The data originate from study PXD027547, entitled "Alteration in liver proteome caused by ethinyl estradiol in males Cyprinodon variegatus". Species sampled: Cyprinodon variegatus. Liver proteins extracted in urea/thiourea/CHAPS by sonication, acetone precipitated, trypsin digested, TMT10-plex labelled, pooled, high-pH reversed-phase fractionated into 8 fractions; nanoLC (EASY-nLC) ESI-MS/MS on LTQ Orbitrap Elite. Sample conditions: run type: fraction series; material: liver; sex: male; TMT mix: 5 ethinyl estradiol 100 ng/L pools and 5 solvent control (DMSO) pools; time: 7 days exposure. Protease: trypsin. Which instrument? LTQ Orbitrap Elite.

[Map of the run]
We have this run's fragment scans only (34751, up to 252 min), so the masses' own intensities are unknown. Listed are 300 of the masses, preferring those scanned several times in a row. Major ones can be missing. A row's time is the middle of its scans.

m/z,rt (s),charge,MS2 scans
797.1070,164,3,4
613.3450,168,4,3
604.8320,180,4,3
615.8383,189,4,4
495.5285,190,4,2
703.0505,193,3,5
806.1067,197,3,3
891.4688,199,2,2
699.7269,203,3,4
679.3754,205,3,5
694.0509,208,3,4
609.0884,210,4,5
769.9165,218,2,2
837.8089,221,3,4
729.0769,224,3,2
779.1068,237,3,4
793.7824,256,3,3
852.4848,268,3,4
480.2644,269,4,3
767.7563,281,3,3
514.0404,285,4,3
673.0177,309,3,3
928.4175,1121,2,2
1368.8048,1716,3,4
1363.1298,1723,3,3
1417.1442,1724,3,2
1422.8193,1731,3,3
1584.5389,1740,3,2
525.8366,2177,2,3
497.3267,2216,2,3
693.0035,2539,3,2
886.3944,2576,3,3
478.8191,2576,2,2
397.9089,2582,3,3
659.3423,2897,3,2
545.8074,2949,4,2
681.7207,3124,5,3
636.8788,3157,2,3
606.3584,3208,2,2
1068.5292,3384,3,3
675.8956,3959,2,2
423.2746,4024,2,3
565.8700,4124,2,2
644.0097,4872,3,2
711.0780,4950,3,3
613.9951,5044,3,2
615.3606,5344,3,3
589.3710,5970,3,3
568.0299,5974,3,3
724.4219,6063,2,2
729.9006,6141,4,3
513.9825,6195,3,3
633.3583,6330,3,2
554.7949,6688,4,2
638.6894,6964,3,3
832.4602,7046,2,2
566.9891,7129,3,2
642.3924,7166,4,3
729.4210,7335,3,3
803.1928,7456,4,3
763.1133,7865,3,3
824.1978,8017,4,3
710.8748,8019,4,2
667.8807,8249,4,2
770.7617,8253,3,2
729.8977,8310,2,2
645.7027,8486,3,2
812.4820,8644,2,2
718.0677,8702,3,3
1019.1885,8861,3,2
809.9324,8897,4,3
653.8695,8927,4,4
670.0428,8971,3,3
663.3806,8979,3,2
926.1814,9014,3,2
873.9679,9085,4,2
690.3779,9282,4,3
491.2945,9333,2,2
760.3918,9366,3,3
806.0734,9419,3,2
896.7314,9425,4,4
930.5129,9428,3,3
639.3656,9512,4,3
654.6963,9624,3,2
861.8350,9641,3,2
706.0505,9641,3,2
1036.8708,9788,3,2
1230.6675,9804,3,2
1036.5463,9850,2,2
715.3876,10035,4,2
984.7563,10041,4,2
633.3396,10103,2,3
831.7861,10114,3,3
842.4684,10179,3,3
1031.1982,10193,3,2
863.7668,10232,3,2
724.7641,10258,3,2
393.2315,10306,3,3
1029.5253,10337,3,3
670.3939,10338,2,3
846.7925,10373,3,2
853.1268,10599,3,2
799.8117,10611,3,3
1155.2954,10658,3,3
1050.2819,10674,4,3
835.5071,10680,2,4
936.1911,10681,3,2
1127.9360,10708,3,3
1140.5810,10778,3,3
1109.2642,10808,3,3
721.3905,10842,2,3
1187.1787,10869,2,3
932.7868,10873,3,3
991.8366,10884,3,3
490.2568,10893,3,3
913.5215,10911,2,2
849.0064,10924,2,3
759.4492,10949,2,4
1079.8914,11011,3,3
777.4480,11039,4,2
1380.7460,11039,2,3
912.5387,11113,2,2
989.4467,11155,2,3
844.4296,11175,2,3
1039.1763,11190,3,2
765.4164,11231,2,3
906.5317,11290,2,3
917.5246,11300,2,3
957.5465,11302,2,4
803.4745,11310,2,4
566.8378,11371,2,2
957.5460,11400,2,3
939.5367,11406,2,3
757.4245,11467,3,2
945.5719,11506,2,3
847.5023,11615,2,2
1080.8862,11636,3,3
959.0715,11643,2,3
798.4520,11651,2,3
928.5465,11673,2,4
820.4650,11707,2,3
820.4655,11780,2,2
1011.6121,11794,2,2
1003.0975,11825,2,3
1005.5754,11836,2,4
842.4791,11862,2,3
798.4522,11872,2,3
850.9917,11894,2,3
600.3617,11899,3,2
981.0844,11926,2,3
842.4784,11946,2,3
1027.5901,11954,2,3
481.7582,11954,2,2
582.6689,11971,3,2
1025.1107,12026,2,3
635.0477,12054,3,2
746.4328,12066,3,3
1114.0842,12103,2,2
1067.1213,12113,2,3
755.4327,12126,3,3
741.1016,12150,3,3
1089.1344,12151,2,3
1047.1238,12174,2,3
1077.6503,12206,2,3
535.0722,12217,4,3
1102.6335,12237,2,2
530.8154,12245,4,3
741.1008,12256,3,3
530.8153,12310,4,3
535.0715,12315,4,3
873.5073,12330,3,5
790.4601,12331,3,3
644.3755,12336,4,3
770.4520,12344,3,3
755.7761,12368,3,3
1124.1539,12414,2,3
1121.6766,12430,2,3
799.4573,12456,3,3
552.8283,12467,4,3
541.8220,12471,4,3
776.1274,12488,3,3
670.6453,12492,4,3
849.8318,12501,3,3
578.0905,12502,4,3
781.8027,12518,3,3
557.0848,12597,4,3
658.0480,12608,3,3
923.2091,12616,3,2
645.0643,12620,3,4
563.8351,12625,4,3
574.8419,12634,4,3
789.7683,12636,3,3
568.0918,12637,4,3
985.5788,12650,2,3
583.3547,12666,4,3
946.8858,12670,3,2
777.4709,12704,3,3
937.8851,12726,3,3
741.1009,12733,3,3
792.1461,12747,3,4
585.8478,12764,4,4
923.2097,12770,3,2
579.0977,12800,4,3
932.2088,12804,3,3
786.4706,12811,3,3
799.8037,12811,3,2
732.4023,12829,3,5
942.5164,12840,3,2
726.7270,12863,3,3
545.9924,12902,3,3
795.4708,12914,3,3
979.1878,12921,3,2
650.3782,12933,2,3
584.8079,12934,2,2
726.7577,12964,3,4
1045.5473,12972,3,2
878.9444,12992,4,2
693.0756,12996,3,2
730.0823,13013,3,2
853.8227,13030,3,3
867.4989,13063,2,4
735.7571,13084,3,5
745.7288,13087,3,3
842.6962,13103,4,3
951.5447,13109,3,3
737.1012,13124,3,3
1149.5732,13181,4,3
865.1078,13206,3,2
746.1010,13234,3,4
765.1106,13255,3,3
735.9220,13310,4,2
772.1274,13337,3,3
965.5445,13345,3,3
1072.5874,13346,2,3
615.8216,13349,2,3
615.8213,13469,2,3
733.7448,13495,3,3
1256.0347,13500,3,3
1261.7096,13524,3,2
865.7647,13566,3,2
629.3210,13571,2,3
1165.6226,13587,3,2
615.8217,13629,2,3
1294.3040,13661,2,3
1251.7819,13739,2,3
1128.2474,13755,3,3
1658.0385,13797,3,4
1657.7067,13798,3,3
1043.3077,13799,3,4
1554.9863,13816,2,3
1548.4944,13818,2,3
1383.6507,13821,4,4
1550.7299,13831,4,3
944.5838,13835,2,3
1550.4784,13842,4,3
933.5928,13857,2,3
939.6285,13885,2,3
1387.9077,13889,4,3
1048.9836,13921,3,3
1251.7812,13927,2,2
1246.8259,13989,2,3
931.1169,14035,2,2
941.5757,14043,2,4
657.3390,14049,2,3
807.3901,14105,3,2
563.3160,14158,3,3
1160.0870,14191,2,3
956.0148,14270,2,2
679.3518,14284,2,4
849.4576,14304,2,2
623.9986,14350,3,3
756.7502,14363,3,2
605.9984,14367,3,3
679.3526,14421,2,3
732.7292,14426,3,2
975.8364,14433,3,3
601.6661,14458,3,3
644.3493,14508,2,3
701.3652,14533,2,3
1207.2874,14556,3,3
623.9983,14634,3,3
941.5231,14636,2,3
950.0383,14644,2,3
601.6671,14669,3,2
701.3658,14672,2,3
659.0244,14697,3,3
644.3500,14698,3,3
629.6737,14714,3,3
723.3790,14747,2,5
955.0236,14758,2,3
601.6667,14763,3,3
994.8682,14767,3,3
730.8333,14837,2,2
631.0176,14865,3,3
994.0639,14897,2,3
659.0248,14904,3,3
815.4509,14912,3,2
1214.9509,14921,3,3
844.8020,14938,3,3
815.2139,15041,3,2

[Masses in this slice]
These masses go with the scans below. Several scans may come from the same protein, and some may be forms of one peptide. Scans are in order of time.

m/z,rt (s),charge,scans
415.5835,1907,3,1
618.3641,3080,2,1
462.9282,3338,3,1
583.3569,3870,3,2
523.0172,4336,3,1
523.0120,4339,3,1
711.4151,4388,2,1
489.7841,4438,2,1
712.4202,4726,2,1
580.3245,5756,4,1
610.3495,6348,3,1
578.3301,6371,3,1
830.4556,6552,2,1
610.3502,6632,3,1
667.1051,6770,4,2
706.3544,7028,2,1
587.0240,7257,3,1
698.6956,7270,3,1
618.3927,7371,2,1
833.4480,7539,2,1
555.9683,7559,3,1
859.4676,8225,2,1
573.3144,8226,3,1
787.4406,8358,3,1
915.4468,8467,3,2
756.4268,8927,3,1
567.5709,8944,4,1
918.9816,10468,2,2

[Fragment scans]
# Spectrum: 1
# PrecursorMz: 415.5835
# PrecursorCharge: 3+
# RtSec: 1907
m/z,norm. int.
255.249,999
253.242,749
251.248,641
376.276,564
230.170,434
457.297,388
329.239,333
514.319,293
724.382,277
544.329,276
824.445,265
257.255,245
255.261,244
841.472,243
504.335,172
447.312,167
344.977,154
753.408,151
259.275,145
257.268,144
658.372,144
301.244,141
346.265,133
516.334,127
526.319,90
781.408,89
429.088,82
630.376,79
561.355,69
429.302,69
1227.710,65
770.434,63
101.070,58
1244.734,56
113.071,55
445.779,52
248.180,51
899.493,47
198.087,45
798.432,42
Possible sequences:
1) (+229.16)-VQSGGNPK(+229.16) (confidence 0.99)
Assignments: [(101.070, "imm. Q"), (230.170, "whole tag"), (301.244, "a1"), (329.239, "b1"), (376.276, "y1"), (429.302, "a2"), (457.297, "b2"), (516.334, "a3"), (526.319, "b3-H2O"), (544.329, "b3"), (630.376, "a5"), (658.372, "b5"), (770.434, "y6-H2O"), (1244.734, "precursor")]

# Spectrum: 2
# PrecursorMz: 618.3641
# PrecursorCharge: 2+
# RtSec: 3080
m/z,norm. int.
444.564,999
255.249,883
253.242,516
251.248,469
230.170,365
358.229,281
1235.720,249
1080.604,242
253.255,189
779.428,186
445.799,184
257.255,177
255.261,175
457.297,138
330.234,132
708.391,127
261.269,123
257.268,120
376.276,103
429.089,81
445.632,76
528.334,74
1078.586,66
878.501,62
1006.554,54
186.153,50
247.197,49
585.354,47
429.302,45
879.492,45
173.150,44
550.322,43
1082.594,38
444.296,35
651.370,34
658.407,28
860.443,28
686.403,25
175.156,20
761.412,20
Possible sequences:
1) (+229.16)-QIGGM(+15.99)QK(+229.16) (confidence 0.45)
2) something unlisted (confidence 0.55)
Assignments: [(230.170, "whole tag"), (330.234, "a1"), (358.229, "b1"), (376.276, "y1"), (528.334, "b3"), (585.354, "b4"), (651.370, "y3"), (708.391, "y4"), (860.443, "b6"), (878.501, "y6"), (1235.720, "precursor")]

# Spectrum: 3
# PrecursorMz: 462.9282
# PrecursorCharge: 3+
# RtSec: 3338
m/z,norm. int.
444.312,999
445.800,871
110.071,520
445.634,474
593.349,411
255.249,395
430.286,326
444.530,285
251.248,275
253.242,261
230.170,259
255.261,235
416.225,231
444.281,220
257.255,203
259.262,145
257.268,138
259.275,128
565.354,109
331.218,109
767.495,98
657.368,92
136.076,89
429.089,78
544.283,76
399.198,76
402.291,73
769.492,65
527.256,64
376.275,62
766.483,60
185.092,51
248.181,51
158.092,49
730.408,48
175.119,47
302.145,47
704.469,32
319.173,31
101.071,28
Possible sequences:
1) (+229.16)-TVYHLQPSGR (confidence 0.99)
Assignments: [(101.071, "imm. Q"), (110.071, "imm. H"), (136.076, "imm. Y"), (158.092, "y1-NH3"), (175.119, "y1"), (230.170, "whole tag"), (302.145, "y3-NH3"), (319.173, "y3"), (331.218, "b1"), (399.198, "y4-NH3"), (402.291, "a2"), (416.225, "y4"), (430.286, "b2"), (527.256, "y5-NH3"), (544.283, "y5"), (565.354, "a3"), (593.349, "b3"), (657.368, "y6"), (730.408, "b4")]

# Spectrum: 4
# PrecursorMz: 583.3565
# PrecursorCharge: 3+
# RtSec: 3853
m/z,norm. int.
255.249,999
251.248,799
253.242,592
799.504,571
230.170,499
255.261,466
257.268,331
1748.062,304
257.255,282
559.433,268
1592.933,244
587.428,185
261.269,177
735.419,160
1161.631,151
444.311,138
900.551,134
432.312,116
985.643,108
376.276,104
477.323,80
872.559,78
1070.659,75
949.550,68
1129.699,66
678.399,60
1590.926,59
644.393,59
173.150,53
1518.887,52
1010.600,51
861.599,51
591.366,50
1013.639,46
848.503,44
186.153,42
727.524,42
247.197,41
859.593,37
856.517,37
Possible sequences:
1) (+229.16)-K(+229.16)PDTLGSNTK(+229.16) (confidence 0.99)
Assignments: [(230.170, "whole tag"), (376.276, "y1"), (477.323, "y2"), (559.433, "a1"), (587.428, "b1"), (591.366, "y3"), (678.399, "y4"), (735.419, "y5"), (799.504, "b3"), (848.503, "y6"), (872.559, "a4"), (900.551, "b4"), (949.550, "y7"), (985.643, "a5"), (1013.639, "b5"), (1070.659, "b6"), (1161.631, "y9")]

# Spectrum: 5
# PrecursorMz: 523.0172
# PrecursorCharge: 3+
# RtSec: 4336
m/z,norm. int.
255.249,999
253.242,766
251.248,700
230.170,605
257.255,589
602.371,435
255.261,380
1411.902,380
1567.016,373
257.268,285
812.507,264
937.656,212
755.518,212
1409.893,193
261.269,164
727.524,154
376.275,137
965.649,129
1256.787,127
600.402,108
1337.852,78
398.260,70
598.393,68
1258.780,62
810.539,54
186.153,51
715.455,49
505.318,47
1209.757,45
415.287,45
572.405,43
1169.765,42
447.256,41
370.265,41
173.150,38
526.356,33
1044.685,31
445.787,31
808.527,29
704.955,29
Possible sequences:
1) (+229.16)-PAK(+229.16)PLPEK(+229.16) (confidence 0.90)
Assignments: [(230.170, "whole tag"), (370.265, "a2"), (376.275, "y1"), (398.260, "b2"), (505.318, "y2"), (602.371, "y3"), (715.455, "y4"), (727.524, "a3"), (755.518, "b3"), (812.507, "y5"), (937.656, "a5"), (965.649, "b5"), (1169.765, "y6"), (1567.016, "precursor")]

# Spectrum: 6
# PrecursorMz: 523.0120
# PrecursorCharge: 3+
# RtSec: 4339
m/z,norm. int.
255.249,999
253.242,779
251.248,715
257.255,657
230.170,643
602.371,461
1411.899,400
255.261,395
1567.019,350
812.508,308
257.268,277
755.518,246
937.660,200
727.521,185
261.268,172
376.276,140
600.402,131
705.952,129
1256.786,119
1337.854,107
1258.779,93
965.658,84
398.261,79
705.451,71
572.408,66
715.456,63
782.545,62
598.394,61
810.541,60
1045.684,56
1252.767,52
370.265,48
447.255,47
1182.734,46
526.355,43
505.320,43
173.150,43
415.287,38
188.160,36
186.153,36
Same precursor as scan 5 and at about the same time. The peaks in common include scan 5's b2, b3, b5, y1, y2, y3, y4 and y5.
Possible sequences:
1) (+229.16)-PAK(+229.16)PLPEK(+229.16) (confidence 0.99)
Assignments: [(230.170, "whole tag"), (370.265, "a2"), (376.276, "y1"), (398.261, "b2"), (505.320, "y2"), (526.355, "internal AK(+229.16)P"), (602.371, "y3"), (715.456, "y4"), (727.521, "a3"), (755.518, "b3"), (812.508, "y5"), (937.660, "a5"), (965.658, "b5"), (1045.684, "b6-NH3"), (1567.019, "precursor")]

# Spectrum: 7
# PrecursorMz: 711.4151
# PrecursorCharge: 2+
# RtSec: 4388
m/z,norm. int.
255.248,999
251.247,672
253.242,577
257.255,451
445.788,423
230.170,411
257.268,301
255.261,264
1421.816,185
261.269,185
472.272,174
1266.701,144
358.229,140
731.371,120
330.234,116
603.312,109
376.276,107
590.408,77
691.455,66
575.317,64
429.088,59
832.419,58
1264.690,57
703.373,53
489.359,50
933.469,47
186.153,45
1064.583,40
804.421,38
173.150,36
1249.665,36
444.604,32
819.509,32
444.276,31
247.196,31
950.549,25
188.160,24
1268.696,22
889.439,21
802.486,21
Possible sequences:
1) (+229.16)-QNMQTTLK(+229.16) (confidence 0.99)
Assignments: [(230.170, "whole tag"), (330.234, "a1"), (358.229, "b1"), (376.276, "y1"), (444.276, "a2"), (472.272, "b2"), (489.359, "y2"), (575.317, "a3"), (590.408, "y3"), (603.312, "b3"), (691.455, "y4"), (703.373, "a4"), (731.371, "b4"), (802.486, "y5-NH3"), (804.421, "a5"), (819.509, "y5"), (832.419, "b5"), (933.469, "b6"), (950.549, "y6"), (1421.816, "precursor")]

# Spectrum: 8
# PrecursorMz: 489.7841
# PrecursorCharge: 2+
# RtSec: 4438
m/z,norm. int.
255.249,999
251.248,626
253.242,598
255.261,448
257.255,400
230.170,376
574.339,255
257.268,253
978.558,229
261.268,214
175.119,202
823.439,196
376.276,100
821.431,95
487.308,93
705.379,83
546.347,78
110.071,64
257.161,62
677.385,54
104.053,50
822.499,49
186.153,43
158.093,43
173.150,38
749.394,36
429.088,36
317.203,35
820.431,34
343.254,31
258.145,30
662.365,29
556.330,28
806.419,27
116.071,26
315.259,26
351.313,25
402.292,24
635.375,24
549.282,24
Possible sequences:
1) (+229.16)-SLGSMVR (confidence 0.99)
Assignments: [(104.053, "imm. M"), (158.093, "y1-NH3"), (175.119, "y1"), (230.170, "whole tag"), (257.161, "y2-NH3"), (317.203, "b1"), (402.292, "a2"), (487.308, "b3"), (546.347, "a4"), (549.282, "y5"), (556.330, "b4-H2O"), (574.339, "b4"), (662.365, "y6"), (677.385, "a5"), (705.379, "b5"), (978.558, "precursor")]

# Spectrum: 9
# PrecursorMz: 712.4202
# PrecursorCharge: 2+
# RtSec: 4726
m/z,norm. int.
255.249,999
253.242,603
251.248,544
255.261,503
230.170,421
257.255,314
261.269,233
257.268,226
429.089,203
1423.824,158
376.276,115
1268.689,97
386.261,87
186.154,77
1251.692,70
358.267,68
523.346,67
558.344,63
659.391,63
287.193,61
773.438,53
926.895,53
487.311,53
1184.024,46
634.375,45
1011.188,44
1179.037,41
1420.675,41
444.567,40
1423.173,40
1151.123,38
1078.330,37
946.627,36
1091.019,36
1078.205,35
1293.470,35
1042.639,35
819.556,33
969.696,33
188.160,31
Possible sequences:
1) (+229.16)-GVTATNQFK(+229.16) (confidence 0.90)
Assignments: [(230.170, "whole tag"), (287.193, "b1"), (358.267, "a2"), (376.276, "y1"), (386.261, "b2"), (487.311, "b3"), (523.346, "y2"), (558.344, "b4"), (634.375, "y3-NH3"), (659.391, "b5"), (773.438, "b6")]

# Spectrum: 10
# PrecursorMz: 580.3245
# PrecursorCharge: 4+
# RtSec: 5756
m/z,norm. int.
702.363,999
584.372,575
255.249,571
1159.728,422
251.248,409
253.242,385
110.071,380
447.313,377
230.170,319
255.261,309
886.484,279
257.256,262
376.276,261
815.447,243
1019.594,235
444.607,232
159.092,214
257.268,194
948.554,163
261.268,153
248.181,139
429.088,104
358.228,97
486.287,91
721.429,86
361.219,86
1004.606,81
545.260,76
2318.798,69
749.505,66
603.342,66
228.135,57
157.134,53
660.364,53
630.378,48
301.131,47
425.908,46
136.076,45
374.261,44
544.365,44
Possible sequences:
1) (+229.16)-QQTDIAINWAGGLHHAK(+229.16) (confidence 0.99)
Assignments: [(110.071, "imm. H"), (159.092, "imm. W"), (228.135, "internal IN"), (230.170, "whole tag"), (301.131, "internal NW"), (358.228, "b1"), (361.219, "y4++"), (376.276, "y1"), (447.313, "y2"), (486.287, "b2"), (584.372, "y3"), (603.342, "y9++"), (660.364, "y10++"), (702.363, "b4"), (721.429, "y4"), (815.447, "b5"), (886.484, "b6"), (948.554, "y7"), (1019.594, "y8")]

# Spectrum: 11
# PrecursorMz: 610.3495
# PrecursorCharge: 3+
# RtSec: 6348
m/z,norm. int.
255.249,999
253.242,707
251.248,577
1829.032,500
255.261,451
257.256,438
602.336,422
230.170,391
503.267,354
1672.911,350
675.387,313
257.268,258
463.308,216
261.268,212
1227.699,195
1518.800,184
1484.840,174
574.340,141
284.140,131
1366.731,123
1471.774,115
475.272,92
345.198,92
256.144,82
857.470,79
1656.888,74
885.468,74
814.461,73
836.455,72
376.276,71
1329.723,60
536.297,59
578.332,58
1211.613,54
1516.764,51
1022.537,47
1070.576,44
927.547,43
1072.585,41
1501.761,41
Possible sequences:
1) (+229.16)-DGTLPWVRPDSK(+229.16) (confidence 0.99)
Assignments: [(230.170, "whole tag"), (345.198, "b1"), (376.276, "y1"), (463.308, "y2"), (475.272, "a3"), (503.267, "b3"), (578.332, "y3"), (675.387, "y4"), (814.461, "y5-NH3"), (1366.731, "b10"), (1484.840, "y11"), (1829.032, "precursor")]

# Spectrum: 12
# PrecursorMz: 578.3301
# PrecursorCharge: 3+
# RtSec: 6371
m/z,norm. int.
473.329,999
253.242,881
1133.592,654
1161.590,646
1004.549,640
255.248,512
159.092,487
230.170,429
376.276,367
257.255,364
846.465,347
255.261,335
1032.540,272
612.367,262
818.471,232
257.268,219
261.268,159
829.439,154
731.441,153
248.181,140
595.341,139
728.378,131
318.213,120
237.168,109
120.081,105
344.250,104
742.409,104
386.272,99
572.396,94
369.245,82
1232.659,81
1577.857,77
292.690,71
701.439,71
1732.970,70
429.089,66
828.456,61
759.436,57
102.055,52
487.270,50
Possible sequences:
1) (+229.16)-RPEFSWEVPK(+229.16) (confidence 0.99)
Assignments: [(102.055, "imm. E"), (120.081, "imm. F"), (159.092, "imm. W"), (230.170, "whole tag"), (237.168, "y2++"), (376.276, "y1"), (386.272, "b1"), (473.329, "y2"), (572.396, "y3"), (595.341, "b3-NH3"), (612.367, "b3"), (701.439, "y4"), (731.441, "a4"), (742.409, "b4-NH3"), (759.436, "b4"), (818.471, "a5"), (828.456, "b5-H2O"), (829.439, "b5-NH3"), (846.465, "b5"), (1004.549, "a6"), (1032.540, "b6"), (1133.592, "a7"), (1161.590, "b7"), (1232.659, "y8-H2O"), (1732.970, "precursor")]

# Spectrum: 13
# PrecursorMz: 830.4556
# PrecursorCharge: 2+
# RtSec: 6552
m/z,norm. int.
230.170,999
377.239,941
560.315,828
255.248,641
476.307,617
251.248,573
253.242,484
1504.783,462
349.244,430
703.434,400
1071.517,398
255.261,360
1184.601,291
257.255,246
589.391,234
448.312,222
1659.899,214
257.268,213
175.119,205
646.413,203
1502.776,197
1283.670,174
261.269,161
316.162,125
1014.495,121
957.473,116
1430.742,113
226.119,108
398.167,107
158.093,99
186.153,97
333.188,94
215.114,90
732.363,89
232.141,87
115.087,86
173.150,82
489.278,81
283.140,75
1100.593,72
Possible sequences:
1) (+229.16)-FVIGGPQGDAGVTGR (confidence 0.99)
Assignments: [(158.093, "y1-NH3"), (175.119, "y1"), (215.114, "y2-NH3"), (226.119, "internal PQ"), (230.170, "whole tag"), (232.141, "y2"), (283.140, "internal GPQ"), (316.162, "y3-NH3"), (333.188, "y3"), (349.244, "a1"), (377.239, "b1"), (398.167, "internal PQGD"), (448.312, "a2"), (476.307, "b2"), (489.278, "y5"), (560.315, "y6"), (589.391, "b3"), (646.413, "b4"), (703.434, "b5"), (732.363, "y8"), (957.473, "y10"), (1014.495, "y11"), (1071.517, "y12"), (1100.593, "b9"), (1184.601, "y13"), (1283.670, "y14"), (1659.899, "precursor")]

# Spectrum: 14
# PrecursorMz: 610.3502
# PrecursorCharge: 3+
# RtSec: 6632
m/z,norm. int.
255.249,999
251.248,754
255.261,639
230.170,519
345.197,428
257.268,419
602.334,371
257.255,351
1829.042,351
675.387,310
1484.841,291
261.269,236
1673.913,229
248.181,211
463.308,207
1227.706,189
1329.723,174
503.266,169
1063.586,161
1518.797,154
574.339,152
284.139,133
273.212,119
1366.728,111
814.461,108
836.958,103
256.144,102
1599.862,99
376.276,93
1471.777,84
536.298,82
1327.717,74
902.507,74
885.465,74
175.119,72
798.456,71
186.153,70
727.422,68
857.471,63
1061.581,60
The same precursor as scan 11, but 5 min later. The peaks in common include that scan's b1, b3, b10, y1, y2, y4 and y11.
Possible sequences:
1) (+229.16)-DGTLPWVRPDSK(+229.16) (confidence 0.90)
Assignments: [(230.170, "whole tag"), (345.197, "b1"), (376.276, "y1"), (463.308, "y2"), (503.266, "b3"), (675.387, "y4"), (814.461, "y5-NH3"), (1366.728, "b10"), (1484.841, "y11"), (1829.042, "precursor")]

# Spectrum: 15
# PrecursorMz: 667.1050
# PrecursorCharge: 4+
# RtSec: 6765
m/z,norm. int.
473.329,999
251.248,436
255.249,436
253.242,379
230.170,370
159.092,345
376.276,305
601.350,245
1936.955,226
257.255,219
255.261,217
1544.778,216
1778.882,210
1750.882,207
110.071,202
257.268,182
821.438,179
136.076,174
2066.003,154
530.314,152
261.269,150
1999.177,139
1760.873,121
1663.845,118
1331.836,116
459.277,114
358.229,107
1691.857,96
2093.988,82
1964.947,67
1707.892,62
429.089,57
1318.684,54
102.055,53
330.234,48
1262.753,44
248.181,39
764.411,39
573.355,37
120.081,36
Against scan 12, this peptide measures about 932.42 Da heavier. The peaks in common include that scan's y1 and y2. Moved by the same mass: scan 12's b1 to 1318.684 (b10 here), b3 to 1544.778 (b12 here), b4 to 1691.857 (b13 here), b5 to 1778.882 (b14 here), b6 to 1964.947 (b15 here).
Possible sequences:
1) (+229.16)-QTAAYGHFGRPEFSWEVPK(+229.16) (confidence 0.99)
Assignments: [(102.055, "imm. E"), (110.071, "imm. H"), (120.081, "imm. F"), (136.076, "imm. Y"), (159.092, "imm. W"), (230.170, "whole tag"), (330.234, "a1"), (358.229, "b1"), (376.276, "y1"), (459.277, "b2"), (473.329, "y2"), (530.314, "b3"), (573.355, "a4"), (601.350, "b4"), (764.411, "b5"), (821.438, "b6"), (1318.684, "b10"), (1544.778, "b12"), (1663.845, "a13"), (1691.857, "b13"), (1707.892, "y12"), (1750.882, "a14"), (1760.873, "b14-H2O"), (1778.882, "b14"), (1936.955, "a15"), (1964.947, "b15"), (2066.003, "a16"), (2093.988, "b16")]

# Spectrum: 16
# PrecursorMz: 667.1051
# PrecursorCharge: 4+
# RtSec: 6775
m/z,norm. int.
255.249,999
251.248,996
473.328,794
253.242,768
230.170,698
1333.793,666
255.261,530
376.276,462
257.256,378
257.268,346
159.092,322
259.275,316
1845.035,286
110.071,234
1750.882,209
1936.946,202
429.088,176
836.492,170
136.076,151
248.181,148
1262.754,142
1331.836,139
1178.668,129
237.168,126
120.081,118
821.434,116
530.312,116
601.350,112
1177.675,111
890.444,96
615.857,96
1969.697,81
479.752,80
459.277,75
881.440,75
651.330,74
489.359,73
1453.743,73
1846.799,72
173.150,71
The same precursor as scan 15 and at about the same time. The peaks in common include that scan's b2, b3, b4, b6, y1 and y2.
Possible sequences:
1) (+229.16)-QTAAYGHFGRPEFSWEVPK(+229.16) (confidence 0.90)
Assignments: [(110.071, "imm. H"), (120.081, "imm. F"), (136.076, "imm. Y"), (159.092, "imm. W"), (230.170, "whole tag"), (237.168, "y2++"), (376.276, "y1"), (459.277, "b2"), (473.328, "y2"), (479.752, "b7++"), (530.312, "b3"), (601.350, "b4"), (651.330, "b10-NH3++"), (821.434, "b6")]

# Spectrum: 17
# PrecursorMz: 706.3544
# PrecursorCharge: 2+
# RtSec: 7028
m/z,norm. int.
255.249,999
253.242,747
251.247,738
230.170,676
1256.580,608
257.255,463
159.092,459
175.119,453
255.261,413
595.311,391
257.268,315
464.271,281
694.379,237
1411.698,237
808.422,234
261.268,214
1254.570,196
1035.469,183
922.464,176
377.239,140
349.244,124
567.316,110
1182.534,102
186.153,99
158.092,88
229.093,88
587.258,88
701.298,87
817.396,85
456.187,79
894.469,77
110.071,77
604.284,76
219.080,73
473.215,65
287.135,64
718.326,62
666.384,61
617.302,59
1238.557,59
Possible sequences:
1) (+229.16)-FSMVNNWER (confidence 0.99)
Assignments: [(158.092, "y1-NH3"), (159.092, "imm. W"), (175.119, "y1"), (230.170, "whole tag"), (287.135, "y2-NH3"), (349.244, "a1"), (377.239, "b1"), (464.271, "b2"), (473.215, "y3-NH3"), (567.316, "a3"), (587.258, "y4-NH3"), (595.311, "b3"), (604.284, "y4"), (666.384, "a4"), (694.379, "b4"), (701.298, "y5-NH3"), (718.326, "y5"), (808.422, "b5"), (817.396, "y6"), (894.469, "a6"), (922.464, "b6"), (1035.469, "y8"), (1411.698, "precursor")]

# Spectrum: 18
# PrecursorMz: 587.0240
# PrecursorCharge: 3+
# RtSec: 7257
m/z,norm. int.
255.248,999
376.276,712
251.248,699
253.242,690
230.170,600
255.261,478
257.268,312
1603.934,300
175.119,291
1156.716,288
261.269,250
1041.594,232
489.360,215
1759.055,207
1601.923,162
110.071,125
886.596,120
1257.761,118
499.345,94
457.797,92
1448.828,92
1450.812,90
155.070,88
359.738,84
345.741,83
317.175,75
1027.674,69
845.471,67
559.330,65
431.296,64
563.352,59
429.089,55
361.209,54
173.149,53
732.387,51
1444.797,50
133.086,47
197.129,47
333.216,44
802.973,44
Possible sequences:
1) (+229.16)-MK(+229.16)PVLETLVDR (confidence 0.99)
Assignments: [(175.119, "y1"), (230.170, "whole tag"), (333.216, "a1"), (359.738, "b2++"), (361.209, "b1"), (457.797, "b4++"), (732.387, "y6"), (845.471, "y7"), (1027.674, "b5"), (1041.594, "y9"), (1156.716, "b6"), (1257.761, "b7"), (1759.055, "precursor")]

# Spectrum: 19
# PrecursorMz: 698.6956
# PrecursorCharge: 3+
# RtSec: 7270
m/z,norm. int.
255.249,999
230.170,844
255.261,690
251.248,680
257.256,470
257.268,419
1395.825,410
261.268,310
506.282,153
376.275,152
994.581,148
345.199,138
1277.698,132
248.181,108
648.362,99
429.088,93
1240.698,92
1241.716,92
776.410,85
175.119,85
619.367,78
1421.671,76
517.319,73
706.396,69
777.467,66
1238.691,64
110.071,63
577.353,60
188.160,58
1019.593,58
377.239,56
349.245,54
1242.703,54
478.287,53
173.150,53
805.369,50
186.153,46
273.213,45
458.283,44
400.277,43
Possible sequences:
1) (+229.16)-ISSMQILTDGTSPGGGTSR (confidence 0.45)
2) something unlisted (confidence 0.55)
Assignments: [(175.119, "y1"), (230.170, "whole tag"), (517.319, "b3"), (648.362, "b4"), (776.410, "b5")]

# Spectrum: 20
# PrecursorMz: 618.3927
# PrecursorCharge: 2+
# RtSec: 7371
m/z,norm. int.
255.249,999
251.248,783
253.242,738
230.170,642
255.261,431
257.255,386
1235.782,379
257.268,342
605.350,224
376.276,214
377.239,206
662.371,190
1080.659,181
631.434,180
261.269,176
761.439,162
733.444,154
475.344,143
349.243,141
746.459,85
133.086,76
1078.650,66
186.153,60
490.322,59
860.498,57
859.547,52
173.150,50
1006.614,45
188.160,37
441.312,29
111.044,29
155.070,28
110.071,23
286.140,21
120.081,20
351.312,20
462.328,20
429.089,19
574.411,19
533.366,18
Possible sequences:
1) (+229.16)-FLDGVVK(+229.16) (confidence 0.99)
Assignments: [(120.081, "imm. F"), (230.170, "whole tag"), (286.140, "internal LDG"), (349.243, "a1"), (376.276, "y1"), (377.239, "b1"), (462.328, "a2"), (475.344, "y2"), (490.322, "b2"), (574.411, "y3"), (605.350, "b3"), (631.434, "y4"), (662.371, "b4"), (733.444, "a5"), (746.459, "y5"), (761.439, "b5"), (859.547, "y6"), (1235.782, "precursor")]

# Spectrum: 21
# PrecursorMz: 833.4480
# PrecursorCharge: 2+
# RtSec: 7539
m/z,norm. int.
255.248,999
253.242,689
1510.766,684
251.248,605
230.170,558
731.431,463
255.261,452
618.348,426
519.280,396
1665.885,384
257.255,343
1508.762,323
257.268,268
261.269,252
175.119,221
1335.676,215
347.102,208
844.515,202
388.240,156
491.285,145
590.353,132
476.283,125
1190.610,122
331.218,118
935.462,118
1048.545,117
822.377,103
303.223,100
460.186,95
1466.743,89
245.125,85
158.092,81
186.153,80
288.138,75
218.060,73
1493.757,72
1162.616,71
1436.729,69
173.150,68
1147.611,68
Possible sequences:
1) (+229.16)-TGMVLLC(+57.02)GEITSR (confidence 0.99)
Assignments: [(158.092, "y1-NH3"), (175.119, "y1"), (230.170, "whole tag"), (245.125, "y2-NH3"), (288.138, "internal GMV"), (303.223, "a1"), (331.218, "b1"), (347.102, "internal C(+57.02)GE"), (388.240, "b2"), (460.186, "internal LC(+57.02)GE"), (476.283, "y4"), (491.285, "a3"), (519.280, "b3"), (590.353, "a4"), (618.348, "b4"), (731.431, "b5"), (822.377, "y7"), (844.515, "b6"), (935.462, "y8"), (1048.545, "y9"), (1147.611, "y10"), (1162.616, "a9"), (1190.610, "b9"), (1335.676, "y12"), (1665.885, "precursor")]

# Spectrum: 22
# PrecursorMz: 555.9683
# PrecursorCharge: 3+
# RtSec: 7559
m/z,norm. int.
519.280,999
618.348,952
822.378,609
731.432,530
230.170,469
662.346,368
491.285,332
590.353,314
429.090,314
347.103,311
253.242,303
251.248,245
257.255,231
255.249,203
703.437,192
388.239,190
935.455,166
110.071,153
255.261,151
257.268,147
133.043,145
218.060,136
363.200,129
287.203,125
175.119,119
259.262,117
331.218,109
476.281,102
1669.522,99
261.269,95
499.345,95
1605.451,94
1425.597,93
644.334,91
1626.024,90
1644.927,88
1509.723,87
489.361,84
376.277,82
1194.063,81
Same neutral mass as scan 21, in a different charge state and at about the same time. Shared peaks include scan 21's b2, b3, b4, b5, y1, y4, y7 and y8.
Possible sequences:
1) (+229.16)-TGMVLLC(+57.02)GEITSR (confidence 0.99)
Assignments: [(133.043, "imm. C(cam)"), (175.119, "y1"), (218.060, "internal C(+57.02)G"), (230.170, "whole tag"), (331.218, "b1"), (347.103, "internal C(+57.02)GE"), (363.200, "y3"), (388.239, "b2"), (476.281, "y4"), (491.285, "a3"), (519.280, "b3"), (590.353, "a4"), (618.348, "b4"), (644.334, "y6-H2O"), (662.346, "y6"), (703.437, "a5"), (731.432, "b5"), (822.378, "y7"), (935.455, "y8")]

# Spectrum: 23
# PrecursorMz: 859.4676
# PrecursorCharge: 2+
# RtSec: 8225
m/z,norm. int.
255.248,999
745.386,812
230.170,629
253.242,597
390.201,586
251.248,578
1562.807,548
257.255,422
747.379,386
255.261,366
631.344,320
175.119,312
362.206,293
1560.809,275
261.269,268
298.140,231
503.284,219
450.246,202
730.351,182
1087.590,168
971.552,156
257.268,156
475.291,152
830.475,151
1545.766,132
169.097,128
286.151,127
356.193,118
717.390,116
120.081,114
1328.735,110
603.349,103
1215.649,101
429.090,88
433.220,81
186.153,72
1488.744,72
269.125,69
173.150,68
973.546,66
Possible sequences:
1) (+229.16)-C(+57.02)LQNILPAEFQR (confidence 0.99)
Assignments: [(120.081, "imm. F"), (169.097, "internal PA"), (175.119, "y1"), (230.170, "whole tag"), (286.151, "y2-NH3"), (298.140, "internal PAE"), (356.193, "internal LQN"), (362.206, "a1"), (390.201, "b1"), (433.220, "y3-NH3"), (450.246, "y3"), (475.291, "a2"), (503.284, "b2"), (603.349, "a3"), (631.344, "b3"), (717.390, "a4"), (730.351, "y6-NH3"), (745.386, "b4"), (747.379, "y6"), (971.552, "b6"), (973.546, "y8"), (1087.590, "y9"), (1215.649, "y10"), (1328.735, "y11")]

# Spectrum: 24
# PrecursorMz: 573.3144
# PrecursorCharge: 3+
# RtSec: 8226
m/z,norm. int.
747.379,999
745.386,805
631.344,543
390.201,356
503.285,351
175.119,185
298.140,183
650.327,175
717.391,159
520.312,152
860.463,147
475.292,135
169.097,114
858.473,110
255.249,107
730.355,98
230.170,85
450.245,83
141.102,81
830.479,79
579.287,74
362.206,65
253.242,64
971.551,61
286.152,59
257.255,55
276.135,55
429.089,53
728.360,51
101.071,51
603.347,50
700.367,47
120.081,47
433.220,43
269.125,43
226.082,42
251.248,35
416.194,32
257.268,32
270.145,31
The same neutral mass as scan 23, in a different charge state and at about the same time. Recurring here: scan 23's b1, b2, b3, b4, b6, y1, y3 and y6.
Possible sequences:
1) (+229.16)-C(+57.02)LQNILPAEFQR (confidence 0.99)
Assignments: [(101.071, "imm. Q"), (120.081, "imm. F"), (141.102, "internal PA-CO"), (169.097, "internal PA"), (175.119, "y1"), (230.170, "whole tag"), (276.135, "internal FQ"), (286.152, "y2-NH3"), (298.140, "internal PAE"), (362.206, "a1"), (390.201, "b1"), (433.220, "y3-NH3"), (450.245, "y3"), (475.292, "a2"), (503.285, "b2"), (579.287, "y4"), (603.347, "a3"), (631.344, "b3"), (650.327, "y5"), (717.391, "a4"), (728.360, "b4-NH3"), (730.355, "y6-NH3"), (745.386, "b4"), (747.379, "y6"), (830.479, "a5"), (858.473, "b5"), (860.463, "y7"), (971.551, "b6")]

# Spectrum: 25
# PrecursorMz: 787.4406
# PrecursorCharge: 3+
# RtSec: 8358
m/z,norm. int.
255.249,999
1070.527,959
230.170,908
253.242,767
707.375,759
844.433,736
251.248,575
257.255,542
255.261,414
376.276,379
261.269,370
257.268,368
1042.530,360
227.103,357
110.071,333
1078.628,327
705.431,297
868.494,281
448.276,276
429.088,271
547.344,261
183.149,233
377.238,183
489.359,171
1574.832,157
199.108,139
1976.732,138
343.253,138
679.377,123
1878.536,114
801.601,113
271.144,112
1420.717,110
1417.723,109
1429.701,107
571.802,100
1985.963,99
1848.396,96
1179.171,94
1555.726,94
Possible sequences:
1) (+229.16)-AFVC(+57.02)HPEVLPIYSELK(+229.16) (confidence 0.98)
Assignments: [(110.071, "imm. H"), (230.170, "whole tag"), (376.276, "y1"), (448.276, "b2"), (489.359, "y2"), (547.344, "b3"), (679.377, "a4"), (705.431, "y4"), (707.375, "b4"), (844.433, "b5"), (868.494, "y5"), (1042.530, "a7"), (1070.527, "b7"), (1078.628, "y7")]

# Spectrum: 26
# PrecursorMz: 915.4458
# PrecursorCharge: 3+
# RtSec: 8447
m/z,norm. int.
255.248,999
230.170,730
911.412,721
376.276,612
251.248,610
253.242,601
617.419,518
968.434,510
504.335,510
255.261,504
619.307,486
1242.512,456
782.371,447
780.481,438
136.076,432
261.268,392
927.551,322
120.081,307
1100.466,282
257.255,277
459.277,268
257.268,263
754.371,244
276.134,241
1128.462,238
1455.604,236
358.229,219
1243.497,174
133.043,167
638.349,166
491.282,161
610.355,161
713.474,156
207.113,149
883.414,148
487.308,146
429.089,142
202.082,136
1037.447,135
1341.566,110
Possible sequences:
1) (+229.16)-QTC(+57.02)YEGC(+57.02)NVNSFQFYLQK(+229.16) (confidence 0.99)
Assignments: [(120.081, "imm. F"), (133.043, "imm. C(cam)"), (136.076, "imm. Y"), (202.082, "internal NS"), (230.170, "whole tag"), (276.134, "internal FQ"), (358.229, "b1"), (376.276, "y1"), (459.277, "b2"), (487.308, "y2-NH3"), (504.335, "y2"), (617.419, "y3"), (619.307, "b3"), (754.371, "a4"), (780.481, "y4"), (782.371, "b4"), (883.414, "a5"), (911.412, "b5"), (927.551, "y5"), (968.434, "b6"), (1100.466, "a7"), (1128.462, "b7"), (1242.512, "b8"), (1341.566, "b9")]

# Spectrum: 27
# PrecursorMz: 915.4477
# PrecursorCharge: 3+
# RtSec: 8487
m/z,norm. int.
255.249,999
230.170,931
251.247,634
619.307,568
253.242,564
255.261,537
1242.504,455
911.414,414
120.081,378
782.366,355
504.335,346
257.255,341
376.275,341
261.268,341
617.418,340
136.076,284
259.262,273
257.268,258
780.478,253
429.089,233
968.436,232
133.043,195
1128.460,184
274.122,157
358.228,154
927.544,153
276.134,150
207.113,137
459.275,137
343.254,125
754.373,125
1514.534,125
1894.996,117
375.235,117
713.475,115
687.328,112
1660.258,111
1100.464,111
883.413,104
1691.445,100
The same precursor as scan 26. Shared peaks include scan 26's b6, b7, b8, y1, y2, y3, y4 and y5.
Possible sequences:
1) (+229.16)-QTC(+57.02)YEGC(+57.02)NVNSFQFYLQK(+229.16) (confidence 0.99)
Assignments: [(120.081, "imm. F"), (133.043, "imm. C(cam)"), (136.076, "imm. Y"), (230.170, "whole tag"), (358.228, "b1"), (376.275, "y1"), (459.275, "b2"), (504.335, "y2"), (617.418, "y3"), (619.307, "b3"), (754.373, "a4"), (780.478, "y4"), (782.366, "b4"), (883.413, "a5"), (911.414, "b5"), (927.544, "y5"), (968.436, "b6"), (1100.464, "a7"), (1128.460, "b7"), (1242.504, "b8")]

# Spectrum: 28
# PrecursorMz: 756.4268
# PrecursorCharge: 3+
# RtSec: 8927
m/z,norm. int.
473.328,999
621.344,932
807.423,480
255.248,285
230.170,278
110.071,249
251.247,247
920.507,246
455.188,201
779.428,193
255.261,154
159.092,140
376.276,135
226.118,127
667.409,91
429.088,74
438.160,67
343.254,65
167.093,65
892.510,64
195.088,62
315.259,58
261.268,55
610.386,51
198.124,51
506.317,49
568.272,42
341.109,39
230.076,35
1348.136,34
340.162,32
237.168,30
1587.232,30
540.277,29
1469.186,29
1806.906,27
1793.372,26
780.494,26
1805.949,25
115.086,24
Possible sequences:
1) (+229.16)-LYDWIPQNDLLGHPK(+229.16) (confidence 0.98)
Assignments: [(110.071, "imm. H"), (159.092, "imm. W"), (167.093, "internal GH-CO"), (195.088, "internal GH"), (198.124, "internal PQ-CO"), (226.118, "internal PQ"), (230.076, "internal ND"), (230.170, "whole tag"), (237.168, "y2++"), (315.259, "a1"), (340.162, "internal PQN"), (343.254, "b1"), (376.276, "y1"), (455.188, "internal PQND"), (473.328, "y2"), (506.317, "b2"), (568.272, "internal PQNDL"), (610.386, "y3"), (621.344, "b3"), (667.409, "y4"), (779.428, "a4"), (780.494, "y5"), (807.423, "b4"), (892.510, "a5"), (920.507, "b5")]

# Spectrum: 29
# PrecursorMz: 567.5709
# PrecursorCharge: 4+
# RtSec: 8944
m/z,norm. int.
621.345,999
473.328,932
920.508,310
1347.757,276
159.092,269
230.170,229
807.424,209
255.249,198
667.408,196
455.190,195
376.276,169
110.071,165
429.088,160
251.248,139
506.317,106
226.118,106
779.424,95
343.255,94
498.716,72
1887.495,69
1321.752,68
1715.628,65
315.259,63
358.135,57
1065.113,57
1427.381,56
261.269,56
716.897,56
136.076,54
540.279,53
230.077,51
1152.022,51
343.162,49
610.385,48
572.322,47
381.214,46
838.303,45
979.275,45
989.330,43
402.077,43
The same neutral mass as scan 28, in a different charge state and at about the same time. Recurring here: scan 28's b2, b3, b4, b5, y1, y2, y3 and y4.
Possible sequences:
1) (+229.16)-LYDWIPQNDLLGHPK(+229.16) (confidence 0.98)
Assignments: [(110.071, "imm. H"), (136.076, "imm. Y"), (159.092, "imm. W"), (226.118, "internal PQ"), (230.077, "internal ND"), (230.170, "whole tag"), (315.259, "a1"), (343.162, "internal NDL"), (343.255, "b1"), (358.135, "internal QND"), (376.276, "y1"), (455.190, "internal PQND"), (473.328, "y2"), (506.317, "b2"), (610.385, "y3"), (621.345, "b3"), (667.408, "y4"), (779.424, "a4"), (807.424, "b4"), (920.508, "b5"), (1347.757, "y10")]

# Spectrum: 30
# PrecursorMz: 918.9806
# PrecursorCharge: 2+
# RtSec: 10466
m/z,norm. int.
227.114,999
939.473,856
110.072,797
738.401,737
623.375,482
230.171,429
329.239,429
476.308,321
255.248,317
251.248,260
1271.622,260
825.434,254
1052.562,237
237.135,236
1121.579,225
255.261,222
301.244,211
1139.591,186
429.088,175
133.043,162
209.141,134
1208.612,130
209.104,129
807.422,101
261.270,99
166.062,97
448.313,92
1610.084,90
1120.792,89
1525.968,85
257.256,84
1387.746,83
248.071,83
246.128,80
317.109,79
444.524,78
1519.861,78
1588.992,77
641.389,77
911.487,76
Possible sequences:
1) (+229.16)-VFFN(+0.98)SNLSC(+57.02)IVVHA (confidence 0.99)
Assignments: [(110.072, "imm. H"), (133.043, "imm. C(cam)"), (209.104, "y2-H2O"), (209.141, "internal VH-CO"), (227.114, "y2"), (230.171, "whole tag"), (237.135, "internal VH"), (248.071, "internal SC(+57.02)"), (301.244, "a1"), (317.109, "internal N(+0.98)SN"), (329.239, "b1"), (448.313, "a2"), (476.308, "b2"), (623.375, "b3"), (738.401, "b4"), (807.422, "b5-H2O"), (825.434, "b5"), (911.487, "a6"), (939.473, "b6"), (1052.562, "b7"), (1121.579, "b8-H2O"), (1139.591, "b8")]

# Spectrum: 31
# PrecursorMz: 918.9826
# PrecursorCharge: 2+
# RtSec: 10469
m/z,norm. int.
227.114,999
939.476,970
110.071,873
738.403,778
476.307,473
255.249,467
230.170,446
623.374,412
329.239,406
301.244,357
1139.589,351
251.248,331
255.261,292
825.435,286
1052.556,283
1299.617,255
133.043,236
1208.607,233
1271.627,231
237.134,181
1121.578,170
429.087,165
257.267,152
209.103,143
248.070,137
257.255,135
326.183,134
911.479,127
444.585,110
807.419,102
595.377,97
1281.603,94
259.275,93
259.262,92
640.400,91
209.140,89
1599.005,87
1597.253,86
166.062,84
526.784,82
The same precursor as scan 30 and at about the same time. Shared peaks include that scan's b2, b3, b4, b5, b6, b7, b8 and y2.
Possible sequences:
1) (+229.16)-VFFN(+0.98)SNLSC(+57.02)IVVHA (confidence 0.99)
Assignments: [(110.071, "imm. H"), (133.043, "imm. C(cam)"), (209.103, "y2-H2O"), (209.140, "internal VH-CO"), (227.114, "y2"), (230.170, "whole tag"), (237.134, "internal VH"), (248.070, "internal SC(+57.02)"), (301.244, "a1"), (326.183, "y3"), (329.239, "b1"), (476.307, "b2"), (595.377, "a3"), (623.374, "b3"), (738.403, "b4"), (807.419, "b5-H2O"), (825.435, "b5"), (911.479, "a6"), (939.476, "b6"), (1052.556, "b7"), (1121.578, "b8-H2O"), (1139.589, "b8"), (1271.627, "a9"), (1281.603, "b9-H2O"), (1299.617, "b9")]

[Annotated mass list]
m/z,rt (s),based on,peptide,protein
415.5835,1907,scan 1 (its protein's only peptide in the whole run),(+229.16)-VQSGGNPK(+229.16),LETM1 domain containing 1 (A0A3Q2CRN8) (rests on one peptide)
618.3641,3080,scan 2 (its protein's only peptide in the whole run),(+229.16)-QIGGM(+15.99)QK(+229.16) (only a guess),"Uncharacterized LOC107098794 (A0A3Q2D3J1), if the peptide is right (rests on one peptide)"
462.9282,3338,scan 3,(+229.16)-TVYHLQPSGR,S-adenosylmethionine synthase (A0A3Q2E5V5)
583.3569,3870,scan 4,(+229.16)-K(+229.16)PDTLGSNTK(+229.16),UDP-glucuronosyltransferase (A0A3Q2E862)
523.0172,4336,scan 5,(+229.16)-PAK(+229.16)PLPEK(+229.16),UDP-glucuronosyltransferase (A0A3Q2E862)
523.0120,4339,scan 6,(+229.16)-PAK(+229.16)PLPEK(+229.16),UDP-glucuronosyltransferase (A0A3Q2E862)
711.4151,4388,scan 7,(+229.16)-QNMQTTLK(+229.16),UDP-glucuronosyltransferase (A0A3Q2E862)
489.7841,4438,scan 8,(+229.16)-SLGSMVR,UDP-glucuronosyltransferase (A0A3Q2E862)
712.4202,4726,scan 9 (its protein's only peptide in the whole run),(+229.16)-GVTATNQFK(+229.16),"FERM, ARHGEF and pleckstrin domain-containing protein 2 (A0A3Q2EBR0) (rests on one peptide)"
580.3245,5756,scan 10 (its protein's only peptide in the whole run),(+229.16)-QQTDIAINWAGGLHHAK(+229.16),Histone deacetylase 1 (A0A3Q2GNY5) (rests on one peptide)
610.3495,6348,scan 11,(+229.16)-DGTLPWVRPDSK(+229.16),a variant or close relative of S-adenosylmethionine synthase (A0A3Q2E5V5)
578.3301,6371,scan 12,(+229.16)-RPEFSWEVPK(+229.16),S-adenosylmethionine synthase (A0A3Q2E5V5)
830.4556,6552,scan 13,(+229.16)-FVIGGPQGDAGVTGR,S-adenosylmethionine synthase (A0A3Q2E5V5)
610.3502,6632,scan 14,(+229.16)-DGTLPWVRPDSK(+229.16),a variant or close relative of S-adenosylmethionine synthase (A0A3Q2E5V5)
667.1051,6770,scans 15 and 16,(+229.16)-QTAAYGHFGRPEFSWEVPK(+229.16),S-adenosylmethionine synthase (A0A3Q2E5V5)
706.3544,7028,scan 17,(+229.16)-FSMVNNWER,UDP-glucuronosyltransferase (A0A3Q2E862)
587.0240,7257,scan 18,(+229.16)-MK(+229.16)PVLETLVDR,UDP-glucuronosyltransferase (A0A3Q2E862)
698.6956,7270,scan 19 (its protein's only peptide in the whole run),(+229.16)-ISSMQILTDGTSPGGGTSR (only a guess),"Zinc finger, FYVE domain containing 21 (A0A3Q2G132), if the peptide is right (rests on one peptide)"
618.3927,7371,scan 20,(+229.16)-FLDGVVK(+229.16),UDP-glucuronosyltransferase (A0A3Q2E862)
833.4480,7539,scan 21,(+229.16)-TGMVLLC(+57.02)GEITSR,S-adenosylmethionine synthase (A0A3Q2E5V5)
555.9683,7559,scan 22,(+229.16)-TGMVLLC(+57.02)GEITSR,S-adenosylmethionine synthase (A0A3Q2E5V5)
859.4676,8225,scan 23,(+229.16)-C(+57.02)LQNILPAEFQR,Histamine N-methyltransferase (A0A3Q2DCM0)
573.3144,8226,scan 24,(+229.16)-C(+57.02)LQNILPAEFQR,Histamine N-methyltransferase (A0A3Q2DCM0)
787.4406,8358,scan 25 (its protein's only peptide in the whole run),(+229.16)-AFVC(+57.02)HPEVLPIYSELK(+229.16),Solute carrier family 38 member 4 (A0A3Q2E8X7) (rests on one peptide)
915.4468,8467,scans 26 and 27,(+229.16)-QTC(+57.02)YEGC(+57.02)NVNSFQFYLQK(+229.16),Histamine N-methyltransferase (A0A3Q2DCM0)
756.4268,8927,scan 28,(+229.16)-LYDWIPQNDLLGHPK(+229.16),UDP-glucuronosyltransferase (A0A3Q2E862)
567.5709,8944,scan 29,(+229.16)-LYDWIPQNDLLGHPK(+229.16),UDP-glucuronosyltransferase (A0A3Q2E862)
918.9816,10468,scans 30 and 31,(+229.16)-VFFN(+0.98)SNLSC(+57.02)IVVHA,Histamine N-methyltransferase (A0A3Q2DCM0)

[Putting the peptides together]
- Scans 3, 11, 12, 13, 14, 15, 16, 21 and 22: 6 peptides of S-adenosylmethionine synthase (A0A3Q2E5V5) or of its close relatives.
- Scans 4, 5, 6, 7, 8, 17, 18, 20, 28 and 29: 8 peptides of UDP-glucuronosyltransferase (A0A3Q2E862). These scans cover residues 1-11, 81-95, 137-145, 247-254, 271-277 and 306-330 of its 493 residues.
- Scans 23, 24, 26, 27, 30 and 31: 3 peptides of Histamine N-methyltransferase (A0A3Q2DCM0). These scans cover residues 7-24, 34-45 and 278-291 of its 291 residues.